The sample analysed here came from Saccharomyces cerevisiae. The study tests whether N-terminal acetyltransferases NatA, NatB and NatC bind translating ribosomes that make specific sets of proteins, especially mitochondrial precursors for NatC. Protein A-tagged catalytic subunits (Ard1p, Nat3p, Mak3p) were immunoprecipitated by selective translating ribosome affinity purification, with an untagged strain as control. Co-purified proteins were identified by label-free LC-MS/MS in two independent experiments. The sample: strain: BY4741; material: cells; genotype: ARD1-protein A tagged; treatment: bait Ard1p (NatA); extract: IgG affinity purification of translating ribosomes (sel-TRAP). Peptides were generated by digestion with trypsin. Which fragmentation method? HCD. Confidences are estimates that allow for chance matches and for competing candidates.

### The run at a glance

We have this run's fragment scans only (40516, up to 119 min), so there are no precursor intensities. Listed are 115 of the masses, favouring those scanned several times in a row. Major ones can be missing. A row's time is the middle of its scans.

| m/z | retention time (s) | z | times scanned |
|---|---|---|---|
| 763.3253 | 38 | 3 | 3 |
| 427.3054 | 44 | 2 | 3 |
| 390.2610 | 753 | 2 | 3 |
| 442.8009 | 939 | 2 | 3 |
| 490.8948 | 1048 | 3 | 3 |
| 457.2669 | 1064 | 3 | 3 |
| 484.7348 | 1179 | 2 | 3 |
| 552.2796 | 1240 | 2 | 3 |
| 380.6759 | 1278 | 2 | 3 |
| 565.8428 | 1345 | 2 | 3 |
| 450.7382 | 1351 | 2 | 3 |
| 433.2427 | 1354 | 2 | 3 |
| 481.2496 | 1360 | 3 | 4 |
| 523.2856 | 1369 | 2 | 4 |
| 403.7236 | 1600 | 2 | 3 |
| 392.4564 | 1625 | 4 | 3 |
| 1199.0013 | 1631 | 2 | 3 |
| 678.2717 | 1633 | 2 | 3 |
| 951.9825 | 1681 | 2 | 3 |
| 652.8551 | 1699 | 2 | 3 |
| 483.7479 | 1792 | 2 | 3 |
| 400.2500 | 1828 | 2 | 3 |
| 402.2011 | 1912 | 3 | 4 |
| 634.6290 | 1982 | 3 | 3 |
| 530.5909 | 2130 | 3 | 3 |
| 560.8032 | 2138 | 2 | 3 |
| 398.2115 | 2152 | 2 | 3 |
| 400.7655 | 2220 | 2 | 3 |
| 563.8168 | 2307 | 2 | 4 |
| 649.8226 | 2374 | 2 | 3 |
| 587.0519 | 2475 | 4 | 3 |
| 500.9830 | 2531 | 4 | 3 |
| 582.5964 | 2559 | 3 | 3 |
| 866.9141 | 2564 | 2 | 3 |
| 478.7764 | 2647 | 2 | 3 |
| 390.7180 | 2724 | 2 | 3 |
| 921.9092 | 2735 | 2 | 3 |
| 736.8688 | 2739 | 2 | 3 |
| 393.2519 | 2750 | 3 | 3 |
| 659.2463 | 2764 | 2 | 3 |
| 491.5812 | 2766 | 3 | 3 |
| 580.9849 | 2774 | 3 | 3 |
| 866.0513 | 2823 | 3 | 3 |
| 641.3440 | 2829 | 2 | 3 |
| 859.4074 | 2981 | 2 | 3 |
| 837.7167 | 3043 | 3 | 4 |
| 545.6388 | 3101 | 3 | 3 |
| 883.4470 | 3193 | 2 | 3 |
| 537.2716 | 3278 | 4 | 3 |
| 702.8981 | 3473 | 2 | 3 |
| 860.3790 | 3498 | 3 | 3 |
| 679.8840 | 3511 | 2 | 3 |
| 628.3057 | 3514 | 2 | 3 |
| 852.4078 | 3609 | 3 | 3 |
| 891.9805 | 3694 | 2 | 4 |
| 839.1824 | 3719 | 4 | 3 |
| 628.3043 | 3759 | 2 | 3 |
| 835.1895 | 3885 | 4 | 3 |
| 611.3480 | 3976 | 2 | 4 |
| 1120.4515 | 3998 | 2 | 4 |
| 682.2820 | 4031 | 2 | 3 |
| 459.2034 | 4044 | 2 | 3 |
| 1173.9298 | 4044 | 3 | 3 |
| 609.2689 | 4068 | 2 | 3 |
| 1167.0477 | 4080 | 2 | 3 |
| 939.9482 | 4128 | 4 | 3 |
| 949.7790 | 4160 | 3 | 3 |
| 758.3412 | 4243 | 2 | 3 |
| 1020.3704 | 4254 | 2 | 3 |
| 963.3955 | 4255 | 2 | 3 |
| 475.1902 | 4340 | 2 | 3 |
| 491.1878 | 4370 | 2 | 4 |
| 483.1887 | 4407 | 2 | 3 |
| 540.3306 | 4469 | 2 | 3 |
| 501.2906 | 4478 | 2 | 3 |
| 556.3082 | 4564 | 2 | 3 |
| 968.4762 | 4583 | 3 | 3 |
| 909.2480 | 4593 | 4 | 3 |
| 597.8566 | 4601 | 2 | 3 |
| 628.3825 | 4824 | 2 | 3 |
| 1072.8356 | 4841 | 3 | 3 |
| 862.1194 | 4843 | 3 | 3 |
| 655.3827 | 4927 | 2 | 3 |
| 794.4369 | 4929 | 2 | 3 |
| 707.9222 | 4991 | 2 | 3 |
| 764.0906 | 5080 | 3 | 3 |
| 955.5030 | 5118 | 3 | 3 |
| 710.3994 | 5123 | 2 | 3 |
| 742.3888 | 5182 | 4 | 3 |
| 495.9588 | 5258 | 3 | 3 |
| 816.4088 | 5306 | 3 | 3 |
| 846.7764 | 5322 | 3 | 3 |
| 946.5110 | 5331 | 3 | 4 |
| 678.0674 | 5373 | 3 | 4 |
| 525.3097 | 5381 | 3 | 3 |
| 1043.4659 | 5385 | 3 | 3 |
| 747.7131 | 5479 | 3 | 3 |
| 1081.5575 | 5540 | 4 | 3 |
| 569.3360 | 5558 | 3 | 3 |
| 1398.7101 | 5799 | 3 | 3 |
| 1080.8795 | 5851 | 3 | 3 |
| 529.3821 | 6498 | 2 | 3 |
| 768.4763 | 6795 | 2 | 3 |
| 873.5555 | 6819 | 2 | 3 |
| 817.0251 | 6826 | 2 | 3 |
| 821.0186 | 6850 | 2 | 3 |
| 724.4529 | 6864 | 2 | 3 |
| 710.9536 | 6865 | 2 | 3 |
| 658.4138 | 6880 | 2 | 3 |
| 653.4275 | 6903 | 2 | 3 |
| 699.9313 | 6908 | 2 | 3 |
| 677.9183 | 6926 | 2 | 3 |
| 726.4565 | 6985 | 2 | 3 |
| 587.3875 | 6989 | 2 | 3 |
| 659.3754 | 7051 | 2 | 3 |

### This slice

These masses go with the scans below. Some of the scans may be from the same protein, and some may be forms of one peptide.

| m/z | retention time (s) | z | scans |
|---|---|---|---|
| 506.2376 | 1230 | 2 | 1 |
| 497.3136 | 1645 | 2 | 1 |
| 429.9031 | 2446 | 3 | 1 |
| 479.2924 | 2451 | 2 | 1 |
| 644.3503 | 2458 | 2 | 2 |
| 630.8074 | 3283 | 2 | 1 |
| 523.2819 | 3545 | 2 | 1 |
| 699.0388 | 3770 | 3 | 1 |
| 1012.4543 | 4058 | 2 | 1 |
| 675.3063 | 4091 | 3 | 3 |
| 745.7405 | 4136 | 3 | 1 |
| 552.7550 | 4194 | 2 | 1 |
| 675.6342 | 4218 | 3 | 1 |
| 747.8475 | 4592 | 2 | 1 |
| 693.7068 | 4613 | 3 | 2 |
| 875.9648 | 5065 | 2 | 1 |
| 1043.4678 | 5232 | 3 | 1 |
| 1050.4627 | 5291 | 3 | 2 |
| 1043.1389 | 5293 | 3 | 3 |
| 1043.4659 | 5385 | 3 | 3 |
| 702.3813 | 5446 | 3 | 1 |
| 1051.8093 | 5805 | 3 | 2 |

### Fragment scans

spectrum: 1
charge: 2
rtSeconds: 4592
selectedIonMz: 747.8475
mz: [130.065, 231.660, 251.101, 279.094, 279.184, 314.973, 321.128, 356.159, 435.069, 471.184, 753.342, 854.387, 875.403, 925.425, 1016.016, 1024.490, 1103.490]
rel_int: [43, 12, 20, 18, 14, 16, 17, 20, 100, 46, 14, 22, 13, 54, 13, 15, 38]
Ion assignments: 875.403 (y(6)), 279.094 (b(2)), 356.159 (y(5)-NH3^2), 251.101 (a(2))
Proposed sequence: DYILDFEFNYR
Certainty: possible
Protein: N-terminal acetyltransferase A complex subunit NAT1 (NAT1, P12945), if the peptide is right

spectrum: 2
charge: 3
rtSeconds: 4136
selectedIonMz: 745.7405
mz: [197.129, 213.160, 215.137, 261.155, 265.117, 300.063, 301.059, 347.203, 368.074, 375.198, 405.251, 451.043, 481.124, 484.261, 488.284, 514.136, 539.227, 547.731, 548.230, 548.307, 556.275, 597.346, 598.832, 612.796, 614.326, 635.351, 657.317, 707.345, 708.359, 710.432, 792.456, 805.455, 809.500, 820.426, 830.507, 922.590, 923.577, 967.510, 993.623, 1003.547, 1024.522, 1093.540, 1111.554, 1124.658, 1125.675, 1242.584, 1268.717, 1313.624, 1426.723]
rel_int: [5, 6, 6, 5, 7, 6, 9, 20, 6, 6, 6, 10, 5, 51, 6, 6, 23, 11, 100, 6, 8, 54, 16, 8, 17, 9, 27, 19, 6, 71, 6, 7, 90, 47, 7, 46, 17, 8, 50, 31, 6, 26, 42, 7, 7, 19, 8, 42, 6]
Ion assignments: 347.203 (y(3)), 484.261 (y(4)), 597.346 (y(5)), 710.432 (y(6)), 809.500 (y(7)), 405.251 (y(7)^2), 922.590 (y(8)), 993.623 (y(9)), 1124.658 (y(10)), 1268.717 (y(12)), 707.345 (b(7)), 820.426 (b(8)), 967.510 (b(9)), 1024.522 (b(10)), 1111.554 (b(11)), 556.275 (b(11)^2), 1242.584 (b(12)), 1313.624 (b(13)), 657.317 (b(13)^2), 1426.723 (b(14)), 1093.540 (b(11)-H2O), 612.796 (b(12)-H2O^2), 213.160 (internal IV)
Proposed sequence: RFGTTSGLFGSMAIVLLHATR
Certainty: confident
Protein: N-terminal acetyltransferase A complex subunit NAT1 (NAT1, P12945)

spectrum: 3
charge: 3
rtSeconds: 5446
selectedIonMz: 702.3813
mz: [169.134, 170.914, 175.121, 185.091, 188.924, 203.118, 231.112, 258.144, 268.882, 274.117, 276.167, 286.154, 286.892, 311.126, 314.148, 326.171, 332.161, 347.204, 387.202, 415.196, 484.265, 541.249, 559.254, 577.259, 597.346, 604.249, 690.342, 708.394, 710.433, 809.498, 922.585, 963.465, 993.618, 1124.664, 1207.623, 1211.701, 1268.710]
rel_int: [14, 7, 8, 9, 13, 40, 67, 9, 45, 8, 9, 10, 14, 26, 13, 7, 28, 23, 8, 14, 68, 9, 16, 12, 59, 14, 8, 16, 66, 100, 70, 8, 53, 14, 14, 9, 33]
Compared with scan 2, the neutral mass is about 130.08 Da lighter. The peaks in common include that scan's y(4), y(5), y(6), y(7), y(8), y(9), y(10) and y(12). Shifted by that mass: scan 2's b(7) to 577.259 (b(6) here), b(8) to 690.342 (b(7) here).
Ion assignments: 175.121 (y(1)), 276.167 (y(2)), 347.204 (y(3)), 484.265 (y(4)), 597.346 (y(5)), 710.433 (y(6)), 809.498 (y(7)), 922.585 (y(8)), 993.618 (y(9)), 1124.664 (y(10)), 1211.701 (y(11)), 1268.710 (y(12)), 708.394 (y(13)^2), 231.112 (b(2)), 332.161 (b(3)), 577.259 (b(6)), 690.342 (b(7)), 314.148 (b(3)-H2O), 415.196 (b(4)-H2O), 559.254 (b(6)-H2O), 963.465 (b(10)-H2O), 203.118 (a(2)), 258.144 (internal SGL)
Proposed sequence: [+26.0157]-FGTTSGLFGSMAIVLLHATR
Certainty: probable
Protein: N-terminal acetyltransferase A complex subunit NAT1 (NAT1, P12945)

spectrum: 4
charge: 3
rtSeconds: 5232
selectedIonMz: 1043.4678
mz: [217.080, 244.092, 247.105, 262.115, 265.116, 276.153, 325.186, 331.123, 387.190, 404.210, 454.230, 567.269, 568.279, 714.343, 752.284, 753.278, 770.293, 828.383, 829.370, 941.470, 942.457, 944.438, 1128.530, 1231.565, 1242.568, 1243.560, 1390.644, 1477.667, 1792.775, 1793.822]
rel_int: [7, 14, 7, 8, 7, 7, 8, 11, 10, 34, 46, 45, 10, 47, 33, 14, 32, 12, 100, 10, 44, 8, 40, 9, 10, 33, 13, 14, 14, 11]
Ion assignments: 276.153 (y(2)), 404.210 (y(3)), 567.269 (y(4)), 714.343 (y(5)), 829.370 (y(6)), 942.457 (y(7)), 1128.530 (y(8)), 1243.560 (y(9)), 1390.644 (y(10)), 1477.667 (y(11)), 1792.775 (y(14)), 770.293 (b(6)), 387.190 (y(3)-NH3), 944.438 (y(15)-H2O^2), 752.284 (b(6)-H2O), 753.278 (b(6)-NH3), 265.116 (a(2)), 217.080 (internal SE), 244.092 (internal EN), 325.186 (internal PLN), 331.123 (internal SEN), 454.230 (internal PLNE)
Proposed sequence: EYSENFPLNEISNNSFDWLN[+0.9840]FYQEK
Certainty: confident
Protein: N-terminal acetyltransferase A complex subunit NAT1 (NAT1, P12945)

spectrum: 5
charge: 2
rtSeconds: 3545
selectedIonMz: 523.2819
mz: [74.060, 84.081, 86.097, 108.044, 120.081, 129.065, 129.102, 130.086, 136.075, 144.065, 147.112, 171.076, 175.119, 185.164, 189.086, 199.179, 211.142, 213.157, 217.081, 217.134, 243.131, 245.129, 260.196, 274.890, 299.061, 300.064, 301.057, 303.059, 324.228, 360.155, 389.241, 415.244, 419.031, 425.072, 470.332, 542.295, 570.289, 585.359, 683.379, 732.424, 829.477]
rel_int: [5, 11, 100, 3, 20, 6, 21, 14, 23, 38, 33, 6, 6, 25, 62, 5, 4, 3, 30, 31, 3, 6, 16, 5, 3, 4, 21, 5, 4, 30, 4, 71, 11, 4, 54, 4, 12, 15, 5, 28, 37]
Ion assignments: 147.112 (y(1)), 260.196 (y(2)), 470.332 (y(4)), 585.359 (y(5)), 732.424 (y(6)), 829.477 (y(7)), 415.244 (y(7)^2), 217.081 (b(2)), 129.102 (y(1)-H2O), 130.086 (y(1)-NH3), 189.086 (a(2)), 211.142 (internal PI), 217.134 (internal PF-CO), 245.129 (internal PF), 324.228 (internal PIL), 360.155 (internal PFD), 570.289 (internal PFDPI), 74.060 (T immonium), 84.081 (K-NH3 immonium), 86.097 (L/I immonium), 120.081 (F immonium)
Proposed sequence: DTPFDPILK
Certainty: confident
Protein: N-terminal acetyltransferase A complex subunit NAT1 (NAT1, P12945)

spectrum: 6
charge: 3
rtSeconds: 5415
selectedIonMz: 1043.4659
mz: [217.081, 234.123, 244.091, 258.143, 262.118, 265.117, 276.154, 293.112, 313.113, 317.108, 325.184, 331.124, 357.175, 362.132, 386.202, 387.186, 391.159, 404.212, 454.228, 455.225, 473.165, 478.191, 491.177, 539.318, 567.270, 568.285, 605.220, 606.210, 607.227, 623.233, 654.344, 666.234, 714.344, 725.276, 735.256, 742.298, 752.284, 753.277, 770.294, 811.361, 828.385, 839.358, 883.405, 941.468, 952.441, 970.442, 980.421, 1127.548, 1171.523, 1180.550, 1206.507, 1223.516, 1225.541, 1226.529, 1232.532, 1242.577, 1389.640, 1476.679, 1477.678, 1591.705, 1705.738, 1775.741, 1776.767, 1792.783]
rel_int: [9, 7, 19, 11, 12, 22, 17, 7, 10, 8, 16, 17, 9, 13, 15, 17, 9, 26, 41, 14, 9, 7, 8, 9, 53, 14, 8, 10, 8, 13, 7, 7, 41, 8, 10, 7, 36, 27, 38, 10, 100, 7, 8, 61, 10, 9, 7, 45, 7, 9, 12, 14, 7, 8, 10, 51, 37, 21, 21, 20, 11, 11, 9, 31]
The same precursor as scan 4, but 3 min later. A modification may sit on another residue here, which would move the fragments between the two sites. Recurring here: that scan's b(6), y(2), y(3), y(4), y(5) and y(14).
Ion assignments: 276.154 (y(2)), 404.212 (y(3)), 567.270 (y(4)), 714.344 (y(5)), 828.385 (y(6)), 941.468 (y(7)), 1127.548 (y(8)), 1242.577 (y(9)), 1389.640 (y(10)), 1476.679 (y(11)), 1591.705 (y(12)), 1705.738 (y(13)), 1792.783 (y(14)), 293.112 (b(2)), 623.233 (b(5)), 770.294 (b(6)), 980.421 (b(8)), 1223.516 (b(10)), 258.143 (y(2)-H2O), 386.202 (y(3)-H2O), 387.186 (y(3)-NH3), 811.361 (y(6)-NH3), 1225.541 (y(9)-NH3), 1775.741 (y(14)-NH3), 1171.523 (y(19)-NH3^2), 362.132 (b(3)-H2O), 491.177 (b(4)-H2O), 605.220 (b(5)-H2O), 606.210 (b(5)-NH3), 752.284 (b(6)-H2O), 753.277 (b(6)-NH3), 265.117 (a(2)), 742.298 (a(6)), 952.441 (a(8)), 217.081 (internal SE), 234.123 (internal NF-CO), 244.091 (internal EN), 262.118 (internal NF), 313.113 (internal SEN-H2O), 317.108 (internal SNN[+0.9840]), 325.184 (internal PLN), 331.124 (internal SEN), 357.175 (internal LNE), 391.159 (internal ENF), 454.228 (internal PLNE), 478.191 (internal SENF), 654.344 (internal PLNEIS), 1477.678 (y(11) iso1)
Proposed sequence: EYSENFPLNEISNN[+0.9840]SFDWLNFYQEK
Certainty: probable
Could also be: EYSENFPLNEISN[+0.9840]NSFDWLNFYQEK, unlikely
The doubt is over which residue is modified.
Protein: N-terminal acetyltransferase A complex subunit NAT1 (NAT1, P12945)

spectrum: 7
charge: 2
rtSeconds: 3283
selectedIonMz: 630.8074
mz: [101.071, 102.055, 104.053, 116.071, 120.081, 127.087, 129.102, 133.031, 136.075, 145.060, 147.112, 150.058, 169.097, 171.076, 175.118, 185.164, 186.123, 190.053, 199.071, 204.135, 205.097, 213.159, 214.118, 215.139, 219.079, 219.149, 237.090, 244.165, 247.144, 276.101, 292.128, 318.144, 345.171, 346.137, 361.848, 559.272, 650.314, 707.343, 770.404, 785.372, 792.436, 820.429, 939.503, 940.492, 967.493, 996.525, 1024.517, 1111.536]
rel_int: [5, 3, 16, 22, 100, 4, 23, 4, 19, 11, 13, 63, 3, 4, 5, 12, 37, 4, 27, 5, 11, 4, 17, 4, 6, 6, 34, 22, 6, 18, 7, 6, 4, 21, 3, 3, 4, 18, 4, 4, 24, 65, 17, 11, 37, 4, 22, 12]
Against scan 2, this peptide measures about 974.60 Da lighter. Shared peaks include scan 2's b(7), b(8), b(9), b(10) and b(11). Shifted by that mass: scan 2's y(10) to 150.058 (y(1) here).
Ion assignments: 150.058 (y(1)), 237.090 (y(2)), 707.343 (b(7)), 820.429 (b(8)), 967.493 (b(9)), 1024.517 (b(10)), 1111.536 (b(11)), 219.079 (y(2)-H2O), 276.101 (y(3)-H2O), 345.171 (b(7)-H2O^2), 792.436 (a(8)), 939.503 (a(9)), 996.525 (a(10)), 145.060 (internal SG), 205.097 (internal FG), 292.128 (internal FGS), 104.053 (M immonium), 120.081 (F immonium)
Proposed sequence: RFGTTSGLFGSM
Certainty: confident
Protein: N-terminal acetyltransferase A complex subunit NAT1 (NAT1, P12945)

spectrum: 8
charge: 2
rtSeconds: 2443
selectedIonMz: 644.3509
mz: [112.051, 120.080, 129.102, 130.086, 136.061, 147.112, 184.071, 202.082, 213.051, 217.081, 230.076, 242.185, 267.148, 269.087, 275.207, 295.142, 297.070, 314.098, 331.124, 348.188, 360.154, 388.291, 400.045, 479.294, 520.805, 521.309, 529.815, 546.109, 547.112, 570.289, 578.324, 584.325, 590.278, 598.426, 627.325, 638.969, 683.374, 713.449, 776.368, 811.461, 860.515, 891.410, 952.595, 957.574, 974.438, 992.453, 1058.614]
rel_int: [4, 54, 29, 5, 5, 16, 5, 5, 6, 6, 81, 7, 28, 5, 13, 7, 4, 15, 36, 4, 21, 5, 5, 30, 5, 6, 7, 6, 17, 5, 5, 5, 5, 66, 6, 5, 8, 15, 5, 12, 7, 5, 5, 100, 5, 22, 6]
Ion assignments: 147.112 (y(1)), 275.207 (y(2)), 388.291 (y(3)), 598.426 (y(5)), 713.449 (y(6)), 860.515 (y(7)), 957.574 (y(8)), 479.294 (y(8)^2), 1058.614 (y(9)), 529.815 (y(9)^2), 230.076 (b(2)), 331.124 (b(3)), 129.102 (y(1)-H2O), 130.086 (y(1)-NH3), 520.805 (y(9)-H2O^2), 578.324 (y(10)-H2O^2), 213.051 (b(2)-NH3), 314.098 (b(3)-NH3), 202.082 (a(2)), 217.081 (internal DT), 242.185 (internal LK), 360.154 (internal PFD), 570.289 (internal PFDPI), 683.374 (internal PFDPIL), 120.080 (F immonium), 521.309 (y(9)-H2O^2 iso1)
Proposed sequence: NDTPFDPILKK
Certainty: confident
Protein: N-terminal acetyltransferase A complex subunit NAT1 (NAT1, P12945)

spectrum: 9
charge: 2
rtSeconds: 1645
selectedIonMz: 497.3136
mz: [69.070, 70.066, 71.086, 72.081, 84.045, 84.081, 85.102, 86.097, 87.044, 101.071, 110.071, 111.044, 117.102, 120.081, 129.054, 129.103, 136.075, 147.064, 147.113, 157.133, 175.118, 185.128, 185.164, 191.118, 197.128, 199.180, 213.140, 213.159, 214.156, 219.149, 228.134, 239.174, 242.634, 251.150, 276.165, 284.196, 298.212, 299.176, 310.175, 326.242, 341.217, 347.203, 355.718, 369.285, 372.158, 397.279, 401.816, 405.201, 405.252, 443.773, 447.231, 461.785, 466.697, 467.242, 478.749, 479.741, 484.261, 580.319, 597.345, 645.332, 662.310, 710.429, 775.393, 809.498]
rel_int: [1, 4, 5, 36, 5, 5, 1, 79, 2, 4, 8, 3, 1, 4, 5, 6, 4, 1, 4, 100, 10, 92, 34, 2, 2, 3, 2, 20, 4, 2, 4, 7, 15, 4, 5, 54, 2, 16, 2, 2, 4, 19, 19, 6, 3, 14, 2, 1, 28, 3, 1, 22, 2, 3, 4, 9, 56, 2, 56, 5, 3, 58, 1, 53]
Compared with scan 2, the neutral mass is about 1241.59 Da lighter. The peaks in common include scan 2's y(3), y(4), y(5), y(6), y(7) and y(7)^2.
Ion assignments: 175.118 (y(1)), 276.165 (y(2)), 347.203 (y(3)), 484.261 (y(4)), 242.634 (y(4)^2), 597.345 (y(5)), 299.176 (y(5)^2), 710.429 (y(6)), 355.718 (y(6)^2), 809.498 (y(7)), 405.252 (y(7)^2), 185.128 (b(2)), 284.196 (b(3)), 397.279 (b(4)), 580.319 (y(5)-NH3), 157.133 (a(2)), 369.285 (a(4)), 185.164 (internal IV-CO), 213.159 (internal IV), 251.150 (internal LH), 326.242 (internal IVL), 72.081 (V immonium), 86.097 (L/I immonium), 110.071 (H immonium)
Proposed sequence: AIVLLHATR
Certainty: confident
Protein: N-terminal acetyltransferase A complex subunit NAT1 (NAT1, P12945)

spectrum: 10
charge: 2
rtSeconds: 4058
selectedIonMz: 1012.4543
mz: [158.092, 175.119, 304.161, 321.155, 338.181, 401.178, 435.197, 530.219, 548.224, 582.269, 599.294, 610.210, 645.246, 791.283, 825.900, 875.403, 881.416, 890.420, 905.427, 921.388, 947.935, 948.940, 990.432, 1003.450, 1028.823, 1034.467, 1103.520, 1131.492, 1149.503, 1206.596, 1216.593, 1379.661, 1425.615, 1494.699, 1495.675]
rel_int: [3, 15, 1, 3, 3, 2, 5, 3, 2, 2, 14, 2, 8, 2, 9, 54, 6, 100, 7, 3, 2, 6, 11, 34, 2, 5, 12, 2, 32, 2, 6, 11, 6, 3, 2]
Ion assignments: 175.119 (y(1)), 338.181 (y(2)), 599.294 (y(4)), 875.403 (y(6)), 990.432 (y(7)), 1103.520 (y(8)), 1216.593 (y(9)), 1379.661 (y(10)), 1494.699 (y(11)), 825.900 (y(12)^2), 890.420 (y(13)^2), 947.935 (y(14)^2), 530.219 (b(4)), 645.246 (b(5)), 921.388 (b(7)), 1034.467 (b(8)), 1149.503 (b(9)), 1425.615 (b(11)), 158.092 (y(1)-NH3), 321.155 (y(2)-NH3), 435.197 (y(3)-NH3), 582.269 (y(4)-NH3), 881.416 (y(13)-H2O^2), 791.283 (b(6)-NH3), 1131.492 (b(9)-H2O), 1003.450 (precursor-H2O^2), 401.178 (internal DER)
Proposed sequence: EDERDYILDFEFNYR
Certainty: confident
Protein: N-terminal acetyltransferase A complex subunit NAT1 (NAT1, P12945)

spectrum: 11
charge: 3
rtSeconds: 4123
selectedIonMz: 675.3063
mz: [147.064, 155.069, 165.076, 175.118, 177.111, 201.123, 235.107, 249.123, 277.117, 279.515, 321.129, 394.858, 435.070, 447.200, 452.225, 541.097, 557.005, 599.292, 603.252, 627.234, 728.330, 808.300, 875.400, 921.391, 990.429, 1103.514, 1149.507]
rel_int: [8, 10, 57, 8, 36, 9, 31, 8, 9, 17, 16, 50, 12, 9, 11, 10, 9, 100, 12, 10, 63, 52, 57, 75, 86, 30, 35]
Same neutral mass as scan 10, at another charge. Shared peaks include scan 10's b(7), b(9), y(1), y(4), y(6), y(7) and y(8).
Ion assignments: 175.118 (y(1)), 452.225 (y(3)), 599.292 (y(4)), 728.330 (y(5)), 875.400 (y(6)), 990.429 (y(7)), 1103.514 (y(8)), 808.300 (b(6)), 921.391 (b(7)), 1149.507 (b(9)), 627.234 (b(5)-H2O), 249.123 (internal FE-CO), 277.117 (internal FE)
Proposed sequence: EDERDYILDFEFNYR
Certainty: confident
Protein: N-terminal acetyltransferase A complex subunit NAT1 (NAT1, P12945)

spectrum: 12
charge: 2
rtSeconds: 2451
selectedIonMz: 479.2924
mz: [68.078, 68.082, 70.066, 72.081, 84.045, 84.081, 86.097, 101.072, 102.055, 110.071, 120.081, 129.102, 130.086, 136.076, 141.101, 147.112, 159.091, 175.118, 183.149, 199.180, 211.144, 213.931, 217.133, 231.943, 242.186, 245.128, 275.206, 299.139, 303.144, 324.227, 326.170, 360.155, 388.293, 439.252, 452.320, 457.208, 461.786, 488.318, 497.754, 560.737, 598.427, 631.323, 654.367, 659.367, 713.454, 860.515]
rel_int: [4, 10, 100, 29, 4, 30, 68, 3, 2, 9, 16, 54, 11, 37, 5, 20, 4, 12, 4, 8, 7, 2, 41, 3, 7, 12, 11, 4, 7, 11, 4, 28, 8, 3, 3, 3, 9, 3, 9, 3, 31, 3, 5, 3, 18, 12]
Relative to scan 8, the neutral mass is about 330.12 Da lighter. Shared peaks include scan 8's y(1), y(2), y(3), y(5), y(6) and y(7).
Ion assignments: 147.112 (y(1)), 275.206 (y(2)), 388.293 (y(3)), 598.427 (y(5)), 713.454 (y(6)), 860.515 (y(7)), 245.128 (b(2)), 360.155 (b(3)), 457.208 (b(4)), 129.102 (y(1)-H2O), 130.086 (y(1)-NH3), 217.133 (a(2)), 183.149 (internal PI-CO), 211.144 (internal PI), 242.186 (internal LK), 324.227 (internal PIL), 326.170 (internal DPI), 439.252 (internal DPIL), 452.320 (internal PILK), 70.066 (P immonium), 84.081 (K-NH3 immonium), 86.097 (L/I immonium), 120.081 (F immonium)
Proposed sequence: PFDPILKK
Certainty: confident
Protein: N-terminal acetyltransferase A complex subunit NAT1 (NAT1, P12945)

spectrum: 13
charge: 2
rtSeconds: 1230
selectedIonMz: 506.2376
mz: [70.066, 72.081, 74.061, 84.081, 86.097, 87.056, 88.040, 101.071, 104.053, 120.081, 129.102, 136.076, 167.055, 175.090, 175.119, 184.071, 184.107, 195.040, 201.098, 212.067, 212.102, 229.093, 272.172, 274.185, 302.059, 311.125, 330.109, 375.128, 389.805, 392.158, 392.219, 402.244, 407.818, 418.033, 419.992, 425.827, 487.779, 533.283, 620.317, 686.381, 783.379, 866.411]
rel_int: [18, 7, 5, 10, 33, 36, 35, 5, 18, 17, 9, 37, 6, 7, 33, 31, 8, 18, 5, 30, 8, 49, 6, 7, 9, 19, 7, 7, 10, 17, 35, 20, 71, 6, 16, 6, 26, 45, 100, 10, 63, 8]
Ion assignments: 175.119 (y(1)), 274.185 (y(2)), 402.244 (y(3)), 533.283 (y(4)), 620.317 (y(5)), 783.379 (y(6)), 229.093 (b(2)), 392.158 (b(3)), 212.067 (b(2)-NH3), 375.128 (b(3)-NH3), 87.056 (a(1)), 201.098 (a(2)), 72.081 (V immonium), 101.071 (Q immonium), 104.053 (M immonium), 136.076 (Y immonium)
Proposed sequence: NNYSMQVR
Certainty: confident
Protein: N-terminal acetyltransferase A complex subunit NAT1 (NAT1, P12945)

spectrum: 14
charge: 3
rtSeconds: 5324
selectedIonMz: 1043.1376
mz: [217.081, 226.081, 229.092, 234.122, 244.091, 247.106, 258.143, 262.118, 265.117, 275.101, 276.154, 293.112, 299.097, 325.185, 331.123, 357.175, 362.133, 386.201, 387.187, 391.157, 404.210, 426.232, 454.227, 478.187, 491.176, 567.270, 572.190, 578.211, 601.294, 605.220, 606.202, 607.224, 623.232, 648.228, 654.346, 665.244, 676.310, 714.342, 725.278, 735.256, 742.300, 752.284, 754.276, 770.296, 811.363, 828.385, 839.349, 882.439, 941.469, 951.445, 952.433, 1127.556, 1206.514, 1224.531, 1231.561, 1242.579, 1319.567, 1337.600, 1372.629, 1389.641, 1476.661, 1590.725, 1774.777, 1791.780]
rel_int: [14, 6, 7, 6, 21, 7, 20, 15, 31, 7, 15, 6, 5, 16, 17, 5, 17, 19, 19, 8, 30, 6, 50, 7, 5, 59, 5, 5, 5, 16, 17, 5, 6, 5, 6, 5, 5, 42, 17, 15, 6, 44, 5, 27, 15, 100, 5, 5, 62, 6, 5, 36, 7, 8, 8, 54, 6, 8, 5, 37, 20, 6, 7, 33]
Against scan 6, the neutral mass is about 0.98 Da lighter. The peaks in common include scan 6's y(4), y(5), y(6), y(7), y(8), y(9), y(10) and y(11). Shifted by that mass: scan 6's y(12) to 1590.725, y(14) to 1791.780.
Ion assignments: 276.154 (y(2)), 404.210 (y(3)), 567.270 (y(4)), 714.342 (y(5)), 828.385 (y(6)), 941.469 (y(7)), 1127.556 (y(8)), 1242.579 (y(9)), 1389.641 (y(10)), 1476.661 (y(11)), 1590.725 (y(12)), 1791.780 (y(14)), 293.112 (b(2)), 623.232 (b(5)), 770.296 (b(6)), 258.143 (y(2)-H2O), 386.201 (y(3)-H2O), 387.187 (y(3)-NH3), 811.363 (y(6)-NH3), 1372.629 (y(10)-NH3), 1774.777 (y(14)-NH3), 275.101 (b(2)-H2O), 362.133 (b(3)-H2O), 491.176 (b(4)-H2O), 605.220 (b(5)-H2O), 606.202 (b(5)-NH3), 752.284 (b(6)-H2O), 1206.514 (b(10)-NH3), 1319.567 (b(11)-NH3), 265.117 (a(2)), 742.300 (a(6)), 217.081 (internal SE), 226.081 (internal EN-H2O), 229.092 (internal NN), 234.122 (internal NF-CO), 244.091 (internal EN), 262.118 (internal NF), 325.185 (internal PLN), 331.123 (internal SEN), 357.175 (internal LNE), 391.157 (internal ENF), 454.227 (internal PLNE), 654.346 (internal PLNEIS)
Proposed sequence: EYSENFPLNEISNNSFDWLNFYQEK
Certainty: confident
Protein: N-terminal acetyltransferase A complex subunit NAT1 (NAT1, P12945)

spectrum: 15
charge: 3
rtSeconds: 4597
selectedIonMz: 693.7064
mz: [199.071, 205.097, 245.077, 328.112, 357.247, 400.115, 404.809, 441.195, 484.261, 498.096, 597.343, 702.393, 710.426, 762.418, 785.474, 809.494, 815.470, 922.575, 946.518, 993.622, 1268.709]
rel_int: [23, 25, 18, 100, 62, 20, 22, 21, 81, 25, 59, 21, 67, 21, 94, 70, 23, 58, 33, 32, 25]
Compared with scan 3, the neutral mass is about 26.02 Da lighter. Shared peaks include that scan's y(4), y(5), y(6), y(7), y(8), y(9) and y(12).
Ion assignments: 484.261 (y(4)), 597.343 (y(5)), 710.426 (y(6)), 809.494 (y(7)), 922.575 (y(8)), 993.622 (y(9)), 1268.709 (y(12)), 205.097 (b(2))
Proposed sequence: FGTTSGLFGSMAIVLLHATR
Certainty: probable
Protein: N-terminal acetyltransferase A complex subunit NAT1 (NAT1, P12945)

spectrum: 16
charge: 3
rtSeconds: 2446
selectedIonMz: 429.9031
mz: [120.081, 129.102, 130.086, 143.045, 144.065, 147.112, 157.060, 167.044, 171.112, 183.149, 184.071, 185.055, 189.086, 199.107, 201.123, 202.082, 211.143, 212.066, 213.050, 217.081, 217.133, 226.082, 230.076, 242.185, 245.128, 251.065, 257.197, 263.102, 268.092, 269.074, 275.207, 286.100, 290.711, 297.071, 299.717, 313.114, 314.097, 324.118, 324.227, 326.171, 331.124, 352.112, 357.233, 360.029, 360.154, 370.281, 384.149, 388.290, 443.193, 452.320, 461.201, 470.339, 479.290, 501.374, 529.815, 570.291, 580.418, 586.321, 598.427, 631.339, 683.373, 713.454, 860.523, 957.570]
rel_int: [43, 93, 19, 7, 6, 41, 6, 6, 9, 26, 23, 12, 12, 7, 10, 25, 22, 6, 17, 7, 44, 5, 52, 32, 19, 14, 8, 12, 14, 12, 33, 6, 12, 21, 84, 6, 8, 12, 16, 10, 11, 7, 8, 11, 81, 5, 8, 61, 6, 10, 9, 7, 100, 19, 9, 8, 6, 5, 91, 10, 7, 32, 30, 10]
The same neutral mass as scan 8, at another charge and at about the same time. Recurring here: scan 8's y(2), y(3), y(5), y(6), y(7), y(8), y(8)^2 and y(9)^2.
Ion assignments: 147.112 (y(1)), 275.207 (y(2)), 388.290 (y(3)), 501.374 (y(4)), 598.427 (y(5)), 299.717 (y(5)^2), 713.454 (y(6)), 357.233 (y(6)^2), 860.523 (y(7)), 957.570 (y(8)), 479.290 (y(8)^2), 529.815 (y(9)^2), 230.076 (b(2)), 331.124 (b(3)), 129.102 (y(1)-H2O), 130.086 (y(1)-NH3), 257.197 (y(2)-H2O), 370.281 (y(3)-H2O), 212.066 (b(2)-H2O), 213.050 (b(2)-NH3), 313.114 (b(3)-H2O), 314.097 (b(3)-NH3), 202.082 (a(2)), 171.112 (internal TP-CO), 183.149 (internal PI-CO), 189.086 (internal DT-CO), 199.107 (internal TP), 211.143 (internal PI), 217.081 (internal DT), 217.133 (internal PF-CO), 242.185 (internal LK), 245.128 (internal PF), 263.102 (internal FD), 324.227 (internal PIL), 326.171 (internal DPI), 360.154 (internal PFD), 452.320 (internal PILK), 461.201 (internal DTPF), 570.291 (internal PFDPI), 683.373 (internal PFDPIL), 120.081 (F immonium)
Proposed sequence: NDTPFDPILKK
Certainty: confident
Protein: N-terminal acetyltransferase A complex subunit NAT1 (NAT1, P12945)

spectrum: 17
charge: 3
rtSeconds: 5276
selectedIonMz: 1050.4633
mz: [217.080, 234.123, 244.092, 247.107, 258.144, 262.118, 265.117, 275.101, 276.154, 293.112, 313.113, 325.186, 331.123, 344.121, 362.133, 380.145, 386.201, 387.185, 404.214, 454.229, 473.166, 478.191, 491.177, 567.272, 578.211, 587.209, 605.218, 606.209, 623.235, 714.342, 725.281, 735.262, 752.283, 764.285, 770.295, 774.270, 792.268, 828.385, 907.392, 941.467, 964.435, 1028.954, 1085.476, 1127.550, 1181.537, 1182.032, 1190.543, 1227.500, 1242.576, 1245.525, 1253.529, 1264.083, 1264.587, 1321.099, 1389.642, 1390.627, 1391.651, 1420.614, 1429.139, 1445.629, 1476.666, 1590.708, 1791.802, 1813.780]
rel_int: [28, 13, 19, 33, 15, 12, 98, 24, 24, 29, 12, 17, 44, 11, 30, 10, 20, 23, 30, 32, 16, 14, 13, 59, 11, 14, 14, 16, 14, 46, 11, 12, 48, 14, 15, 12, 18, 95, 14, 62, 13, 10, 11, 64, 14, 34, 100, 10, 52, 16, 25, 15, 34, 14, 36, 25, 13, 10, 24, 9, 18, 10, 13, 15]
Against scan 14, the neutral mass is about 21.98 Da heavier. The peaks in common include that scan's y(6), y(7), y(8), y(9), y(10), y(11), y(12) and y(14).
Ion assignments: 276.154 (y(2)), 404.214 (y(3)), 567.272 (y(4)), 714.342 (y(5)), 828.385 (y(6)), 941.467 (y(7)), 1127.550 (y(8)), 1242.576 (y(9)), 1389.642 (y(10)), 1476.666 (y(11)), 1590.708 (y(12)), 1791.802 (y(14)), 1085.476 (y(17)^2), 1190.543 (y(19)^2), 1264.083 (y(20)^2), 1321.099 (y(21)^2), 1429.139 (y(23)^2), 293.112 (b(2)), 380.145 (b(3)), 623.235 (b(5)), 770.295 (b(6)), 1445.629 (b(12)), 258.144 (y(2)-H2O), 386.201 (y(3)-H2O), 387.185 (y(3)-NH3), 1181.537 (y(19)-H2O^2), 1182.032 (y(19)-NH3^2), 1420.614 (y(23)-NH3^2), 275.101 (b(2)-H2O), 362.133 (b(3)-H2O), 491.177 (b(4)-H2O), 605.218 (b(5)-H2O), 606.209 (b(5)-NH3), 752.283 (b(6)-H2O), 1227.500 (b(10)-H2O), 265.117 (a(2)), 217.080 (internal SE), 234.123 (internal NF-CO), 244.092 (internal EN), 262.118 (internal NF), 313.113 (internal SEN-H2O), 325.186 (internal PLN), 331.123 (internal SEN), 478.191 (internal SENF), 1264.587 (y(20)^2 iso1)
Proposed sequence: EYSENFPLNEISNNSFDWLNFYQEK with a sodium ion in place of a proton (+21.982 Da) (unlocalised)
Certainty: probable
Protein: N-terminal acetyltransferase A complex subunit NAT1 (NAT1, P12945)

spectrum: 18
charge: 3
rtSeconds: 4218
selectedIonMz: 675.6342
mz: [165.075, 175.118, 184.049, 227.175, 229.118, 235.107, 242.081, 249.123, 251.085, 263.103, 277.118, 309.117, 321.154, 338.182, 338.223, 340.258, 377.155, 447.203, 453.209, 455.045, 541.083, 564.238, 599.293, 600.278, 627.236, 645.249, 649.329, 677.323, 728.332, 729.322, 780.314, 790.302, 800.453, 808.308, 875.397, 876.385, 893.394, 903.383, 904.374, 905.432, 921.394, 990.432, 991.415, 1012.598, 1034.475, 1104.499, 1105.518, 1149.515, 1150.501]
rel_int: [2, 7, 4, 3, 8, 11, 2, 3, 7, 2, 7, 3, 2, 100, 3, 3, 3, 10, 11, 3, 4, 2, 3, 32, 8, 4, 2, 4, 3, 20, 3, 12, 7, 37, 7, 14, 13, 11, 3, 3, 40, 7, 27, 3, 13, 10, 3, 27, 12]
Relative to scan 11, this peptide measures about 0.98 Da heavier. The peaks in common include that scan's b(6), b(7), b(9) and y(1). Moved by the same mass: scan 11's y(3) to 453.209, y(4) to 600.278, y(5) to 729.322, y(6) to 876.385, y(7) to 991.415.
Ion assignments: 175.118 (y(1)), 338.182 (y(2)), 453.209 (y(3)), 600.278 (y(4)), 729.322 (y(5)), 876.385 (y(6)), 991.415 (y(7)), 1104.499 (y(8)), 645.249 (b(5)), 808.308 (b(6)), 921.394 (b(7)), 1034.475 (b(8)), 1149.515 (b(9)), 321.154 (y(2)-NH3), 627.236 (b(5)-H2O), 790.302 (b(6)-H2O), 903.383 (b(7)-H2O), 904.374 (b(7)-NH3), 780.314 (a(6)), 893.394 (a(7)), 227.175 (internal IL), 229.118 (internal LD), 235.107 (internal DF-CO), 249.123 (internal FE-CO), 263.103 (internal DF), 277.118 (internal FE), 564.238 (internal ERDY)
Proposed sequence: EDERDYILDFEFN[+0.9840]YR
Certainty: confident
Protein: N-terminal acetyltransferase A complex subunit NAT1 (NAT1, P12945)

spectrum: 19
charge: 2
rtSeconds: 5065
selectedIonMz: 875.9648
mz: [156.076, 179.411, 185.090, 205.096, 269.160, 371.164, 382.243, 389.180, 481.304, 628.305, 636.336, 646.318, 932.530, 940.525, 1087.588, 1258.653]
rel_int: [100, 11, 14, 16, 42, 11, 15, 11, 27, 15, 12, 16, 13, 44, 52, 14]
Compared with scan 15, this peptide measures about 328.18 Da lighter. Shared peaks include that scan's b(2). Moved by the same mass: that scan's y(4) to 156.076 (y(1) here), y(5) to 269.160 (y(2) here), y(6) to 382.243 (y(3) here), y(12) to 940.525 (y(9) here).
Ion assignments: 156.076 (y(1)), 269.160 (y(2)), 382.243 (y(3)), 940.525 (y(9)), 1087.588 (y(10)), 205.096 (b(2)), 389.180 (b(4)-H2O), 646.318 (b(7)-H2O)
Proposed sequence: FGTTSGLFGSMAIVLLH
Certainty: probable
Protein: N-terminal acetyltransferase A complex subunit NAT1 (NAT1, P12945)

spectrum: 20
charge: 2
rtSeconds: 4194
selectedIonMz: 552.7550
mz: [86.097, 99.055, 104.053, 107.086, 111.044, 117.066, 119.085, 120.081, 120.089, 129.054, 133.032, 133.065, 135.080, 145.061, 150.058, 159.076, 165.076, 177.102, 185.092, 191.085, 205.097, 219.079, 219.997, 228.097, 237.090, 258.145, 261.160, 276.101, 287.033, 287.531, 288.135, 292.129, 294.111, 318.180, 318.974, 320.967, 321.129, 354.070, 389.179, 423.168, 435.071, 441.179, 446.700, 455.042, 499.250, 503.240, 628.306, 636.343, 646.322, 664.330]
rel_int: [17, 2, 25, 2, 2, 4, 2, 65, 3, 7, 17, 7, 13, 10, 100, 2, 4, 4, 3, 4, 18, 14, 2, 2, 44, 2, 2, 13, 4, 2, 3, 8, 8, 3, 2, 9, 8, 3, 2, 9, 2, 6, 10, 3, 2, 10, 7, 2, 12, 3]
Relative to scan 7, the neutral mass is about 156.10 Da lighter. The peaks in common include that scan's y(1) and y(2). Shifted by that mass: that scan's b(8) to 664.330 (b(7) here).
Ion assignments: 150.058 (y(1)), 237.090 (y(2)), 294.111 (y(3)), 441.179 (y(4)), 205.097 (b(2)), 664.330 (b(7)), 219.079 (y(2)-H2O), 276.101 (y(3)-H2O), 423.168 (y(4)-H2O), 288.135 (b(3)-H2O), 389.179 (b(4)-H2O), 646.322 (b(7)-H2O), 177.102 (a(2)), 117.066 (internal SG-CO), 145.061 (internal SG), 159.076 (internal GT), 258.145 (internal SGL), 261.160 (internal LF), 292.129 (internal FGS), 318.180 (internal GLF), 86.097 (L/I immonium), 104.053 (M immonium), 120.081 (F immonium)
Proposed sequence: FGTTSGLFGSM
Certainty: confident
Protein: N-terminal acetyltransferase A complex subunit NAT1 (NAT1, P12945)

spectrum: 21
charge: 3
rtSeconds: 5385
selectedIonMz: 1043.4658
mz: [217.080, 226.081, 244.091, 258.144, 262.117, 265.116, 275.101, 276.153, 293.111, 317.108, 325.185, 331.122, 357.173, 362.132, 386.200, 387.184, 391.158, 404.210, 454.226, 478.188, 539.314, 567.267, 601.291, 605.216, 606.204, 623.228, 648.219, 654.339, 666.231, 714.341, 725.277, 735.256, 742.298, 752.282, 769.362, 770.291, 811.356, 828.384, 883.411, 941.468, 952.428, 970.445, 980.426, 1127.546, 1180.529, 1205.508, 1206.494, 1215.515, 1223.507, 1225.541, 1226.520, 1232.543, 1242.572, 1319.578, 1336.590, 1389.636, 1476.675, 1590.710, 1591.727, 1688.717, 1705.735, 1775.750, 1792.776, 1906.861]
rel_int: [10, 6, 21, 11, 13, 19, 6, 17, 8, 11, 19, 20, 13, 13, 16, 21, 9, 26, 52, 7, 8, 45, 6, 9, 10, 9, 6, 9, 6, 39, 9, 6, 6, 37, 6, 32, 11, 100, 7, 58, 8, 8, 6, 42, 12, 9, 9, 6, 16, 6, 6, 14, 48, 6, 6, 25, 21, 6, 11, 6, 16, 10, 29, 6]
The same precursor as scan 6. A modification may sit on another residue here, which would move the fragments between the two sites. Shared peaks include that scan's y(6), y(7), y(8), y(9), y(10), y(11), y(13) and y(14).
Ion assignments: 276.153 (y(2)), 404.210 (y(3)), 567.267 (y(4)), 714.341 (y(5)), 828.384 (y(6)), 941.468 (y(7)), 1127.546 (y(8)), 1242.572 (y(9)), 1389.636 (y(10)), 1476.675 (y(11)), 1590.710 (y(12)), 1705.735 (y(13)), 1792.776 (y(14)), 293.111 (b(2)), 623.228 (b(5)), 770.291 (b(6)), 980.426 (b(8)), 1223.507 (b(10)), 1336.590 (b(11)), 258.144 (y(2)-H2O), 386.200 (y(3)-H2O), 387.184 (y(3)-NH3), 811.356 (y(6)-NH3), 1225.541 (y(9)-NH3), 1688.717 (y(13)-NH3), 1775.750 (y(14)-NH3), 275.101 (b(2)-H2O), 362.132 (b(3)-H2O), 605.216 (b(5)-H2O), 606.204 (b(5)-NH3), 752.282 (b(6)-H2O), 1205.508 (b(10)-H2O), 1206.494 (b(10)-NH3), 1319.578 (b(11)-NH3), 265.116 (a(2)), 742.298 (a(6)), 952.428 (a(8)), 217.080 (internal SE), 226.081 (internal EN-H2O), 244.091 (internal EN), 262.117 (internal NF), 317.108 (internal SN[+0.9840]N), 325.185 (internal PLN), 331.122 (internal SEN), 357.173 (internal LNE), 391.158 (internal ENF), 454.226 (internal PLNE), 478.188 (internal SENF), 654.339 (internal PLNEIS), 1591.727 (y(12) iso1)
Proposed sequence: EYSENFPLNEISN[+0.9840]NSFDWLNFYQEK
Certainty: likely
Could also be: EYSENFPLNEISNN[+0.9840]SFDWLNFYQEK, unlikely
The doubt is over which residue is modified.
Protein: N-terminal acetyltransferase A complex subunit NAT1 (NAT1, P12945)

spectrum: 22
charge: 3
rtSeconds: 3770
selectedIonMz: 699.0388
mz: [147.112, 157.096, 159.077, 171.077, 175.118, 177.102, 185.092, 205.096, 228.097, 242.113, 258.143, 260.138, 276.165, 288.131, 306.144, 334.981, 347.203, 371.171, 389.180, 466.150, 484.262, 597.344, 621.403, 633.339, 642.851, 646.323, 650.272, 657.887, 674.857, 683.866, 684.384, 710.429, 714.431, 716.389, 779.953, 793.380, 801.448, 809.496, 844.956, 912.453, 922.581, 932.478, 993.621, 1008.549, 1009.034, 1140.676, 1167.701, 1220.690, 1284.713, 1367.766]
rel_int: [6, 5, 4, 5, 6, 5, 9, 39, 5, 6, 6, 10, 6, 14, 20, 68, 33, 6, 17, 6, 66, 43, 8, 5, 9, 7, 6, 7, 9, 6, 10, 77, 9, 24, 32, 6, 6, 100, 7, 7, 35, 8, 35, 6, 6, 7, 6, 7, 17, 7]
Against scan 15, this peptide measures about 16.00 Da heavier. Shared peaks include scan 15's b(2), y(4), y(5), y(6), y(7), y(8) and y(9). Shifted by that mass: that scan's y(12) to 1284.713.
Ion assignments: 175.118 (y(1)), 276.165 (y(2)), 347.203 (y(3)), 484.262 (y(4)), 597.344 (y(5)), 710.429 (y(6)), 809.496 (y(7)), 922.581 (y(8)), 993.621 (y(9)), 1284.713 (y(12)), 642.851 (y(12)^2), 716.389 (y(13)^2), 801.448 (y(15)^2), 844.956 (y(16)^2), 205.096 (b(2)), 306.144 (b(3)), 1367.766 (y(13)-CH4SO), 288.131 (b(3)-H2O), 389.180 (b(4)-H2O), 646.323 (b(7)-H2O), 793.380 (b(8)-H2O), 177.102 (a(2)), 159.077 (internal GT), 258.143 (internal SGL)
Proposed sequence: FGTTSGLFGSM[+15.9949]AIVLLHATR
Certainty: confident
Protein: N-terminal acetyltransferase A complex subunit NAT1 (NAT1, P12945)

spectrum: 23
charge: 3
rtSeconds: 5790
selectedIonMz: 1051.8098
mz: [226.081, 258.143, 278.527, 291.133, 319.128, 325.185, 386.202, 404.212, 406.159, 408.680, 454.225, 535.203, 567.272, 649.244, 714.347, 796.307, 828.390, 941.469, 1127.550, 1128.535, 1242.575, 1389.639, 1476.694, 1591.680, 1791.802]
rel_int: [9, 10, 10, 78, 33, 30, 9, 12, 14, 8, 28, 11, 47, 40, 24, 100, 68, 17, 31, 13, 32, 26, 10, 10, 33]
Relative to scan 14, the neutral mass is about 26.02 Da heavier. The peaks in common include that scan's y(4), y(5), y(6), y(7), y(8), y(9), y(10) and y(14). Moved by the same mass: that scan's b(2) to 319.128, b(5) to 649.244, b(6) to 796.307.
Ion assignments: 404.212 (y(3)), 567.272 (y(4)), 714.347 (y(5)), 828.390 (y(6)), 941.469 (y(7)), 1127.550 (y(8)), 1242.575 (y(9)), 1389.639 (y(10)), 1476.694 (y(11)), 1791.802 (y(14)), 319.128 (b(2)), 406.159 (b(3)), 535.203 (b(4)), 649.244 (b(5)), 796.307 (b(6)), 258.143 (y(2)-H2O), 386.202 (y(3)-H2O), 291.133 (a(2)), 325.185 (internal PLN), 454.225 (internal PLNE)
Proposed sequence: [+26.0157]-EYSENFPLNEISNNSFDWLNFYQEK
Certainty: probable
Protein: N-terminal acetyltransferase A complex subunit NAT1 (NAT1, P12945)

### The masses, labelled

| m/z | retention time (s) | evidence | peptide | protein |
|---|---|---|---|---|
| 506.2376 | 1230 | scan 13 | NNYSMQVR | NAT1 |
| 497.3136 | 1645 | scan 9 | AIVLLHATR | NAT1 |
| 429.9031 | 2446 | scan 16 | NDTPFDPILKK | NAT1 |
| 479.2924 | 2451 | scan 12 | PFDPILKK | NAT1 |
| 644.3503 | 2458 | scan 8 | NDTPFDPILKK | NAT1 |
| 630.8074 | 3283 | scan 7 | RFGTTSGLFGSM | NAT1 |
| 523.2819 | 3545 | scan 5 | DTPFDPILK | NAT1 |
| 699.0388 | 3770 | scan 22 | FGTTSGLFGSM[+15.9949]AIVLLHATR | NAT1 |
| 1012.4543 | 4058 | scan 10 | EDERDYILDFEFNYR | NAT1 |
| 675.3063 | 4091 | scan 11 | EDERDYILDFEFNYR | NAT1 |
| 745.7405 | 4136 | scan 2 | RFGTTSGLFGSMAIVLLHATR | NAT1 |
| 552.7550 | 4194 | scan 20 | FGTTSGLFGSM | NAT1 |
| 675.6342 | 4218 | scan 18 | EDERDYILDFEFN[+0.9840]YR | NAT1 |
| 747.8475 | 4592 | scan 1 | DYILDFEFNYR (uncertain) | NAT1, if the peptide is right |
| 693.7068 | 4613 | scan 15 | FGTTSGLFGSMAIVLLHATR | NAT1 |
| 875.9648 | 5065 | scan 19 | FGTTSGLFGSMAIVLLH | NAT1 |
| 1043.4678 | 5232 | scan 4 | EYSENFPLNEISNNSFDWLN[+0.9840]FYQEK | NAT1 |
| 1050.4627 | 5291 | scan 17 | EYSENFPLNEISNNSFDWLNFYQEK plus a sodium ion in place of a proton (+21.982 Da), site not determined | NAT1 |
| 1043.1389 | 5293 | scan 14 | EYSENFPLNEISNNSFDWLNFYQEK | NAT1 |
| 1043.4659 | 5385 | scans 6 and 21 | EYSENFPLNEISNN[+0.9840]SFDWLNFYQEK (site uncertain) | NAT1 |
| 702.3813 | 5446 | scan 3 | [+26.0157]-FGTTSGLFGSMAIVLLHATR | NAT1 |
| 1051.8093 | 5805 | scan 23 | [+26.0157]-EYSENFPLNEISNNSFDWLNFYQEK | NAT1 |

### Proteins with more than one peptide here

- Scans 2, 3, 4, 5, 6, 7, 8, 9, 10, 11, 12, 13, 14, 15, 16, 17, 18, 19, 20, 21, 22 and 23: 12 peptides of N-terminal acetyltransferase A complex subunit NAT1 (NAT1, P12945). These scans cover residues 701-723, 740-771 and 780-804 of its 854 residues. Scan 1 may belong here too.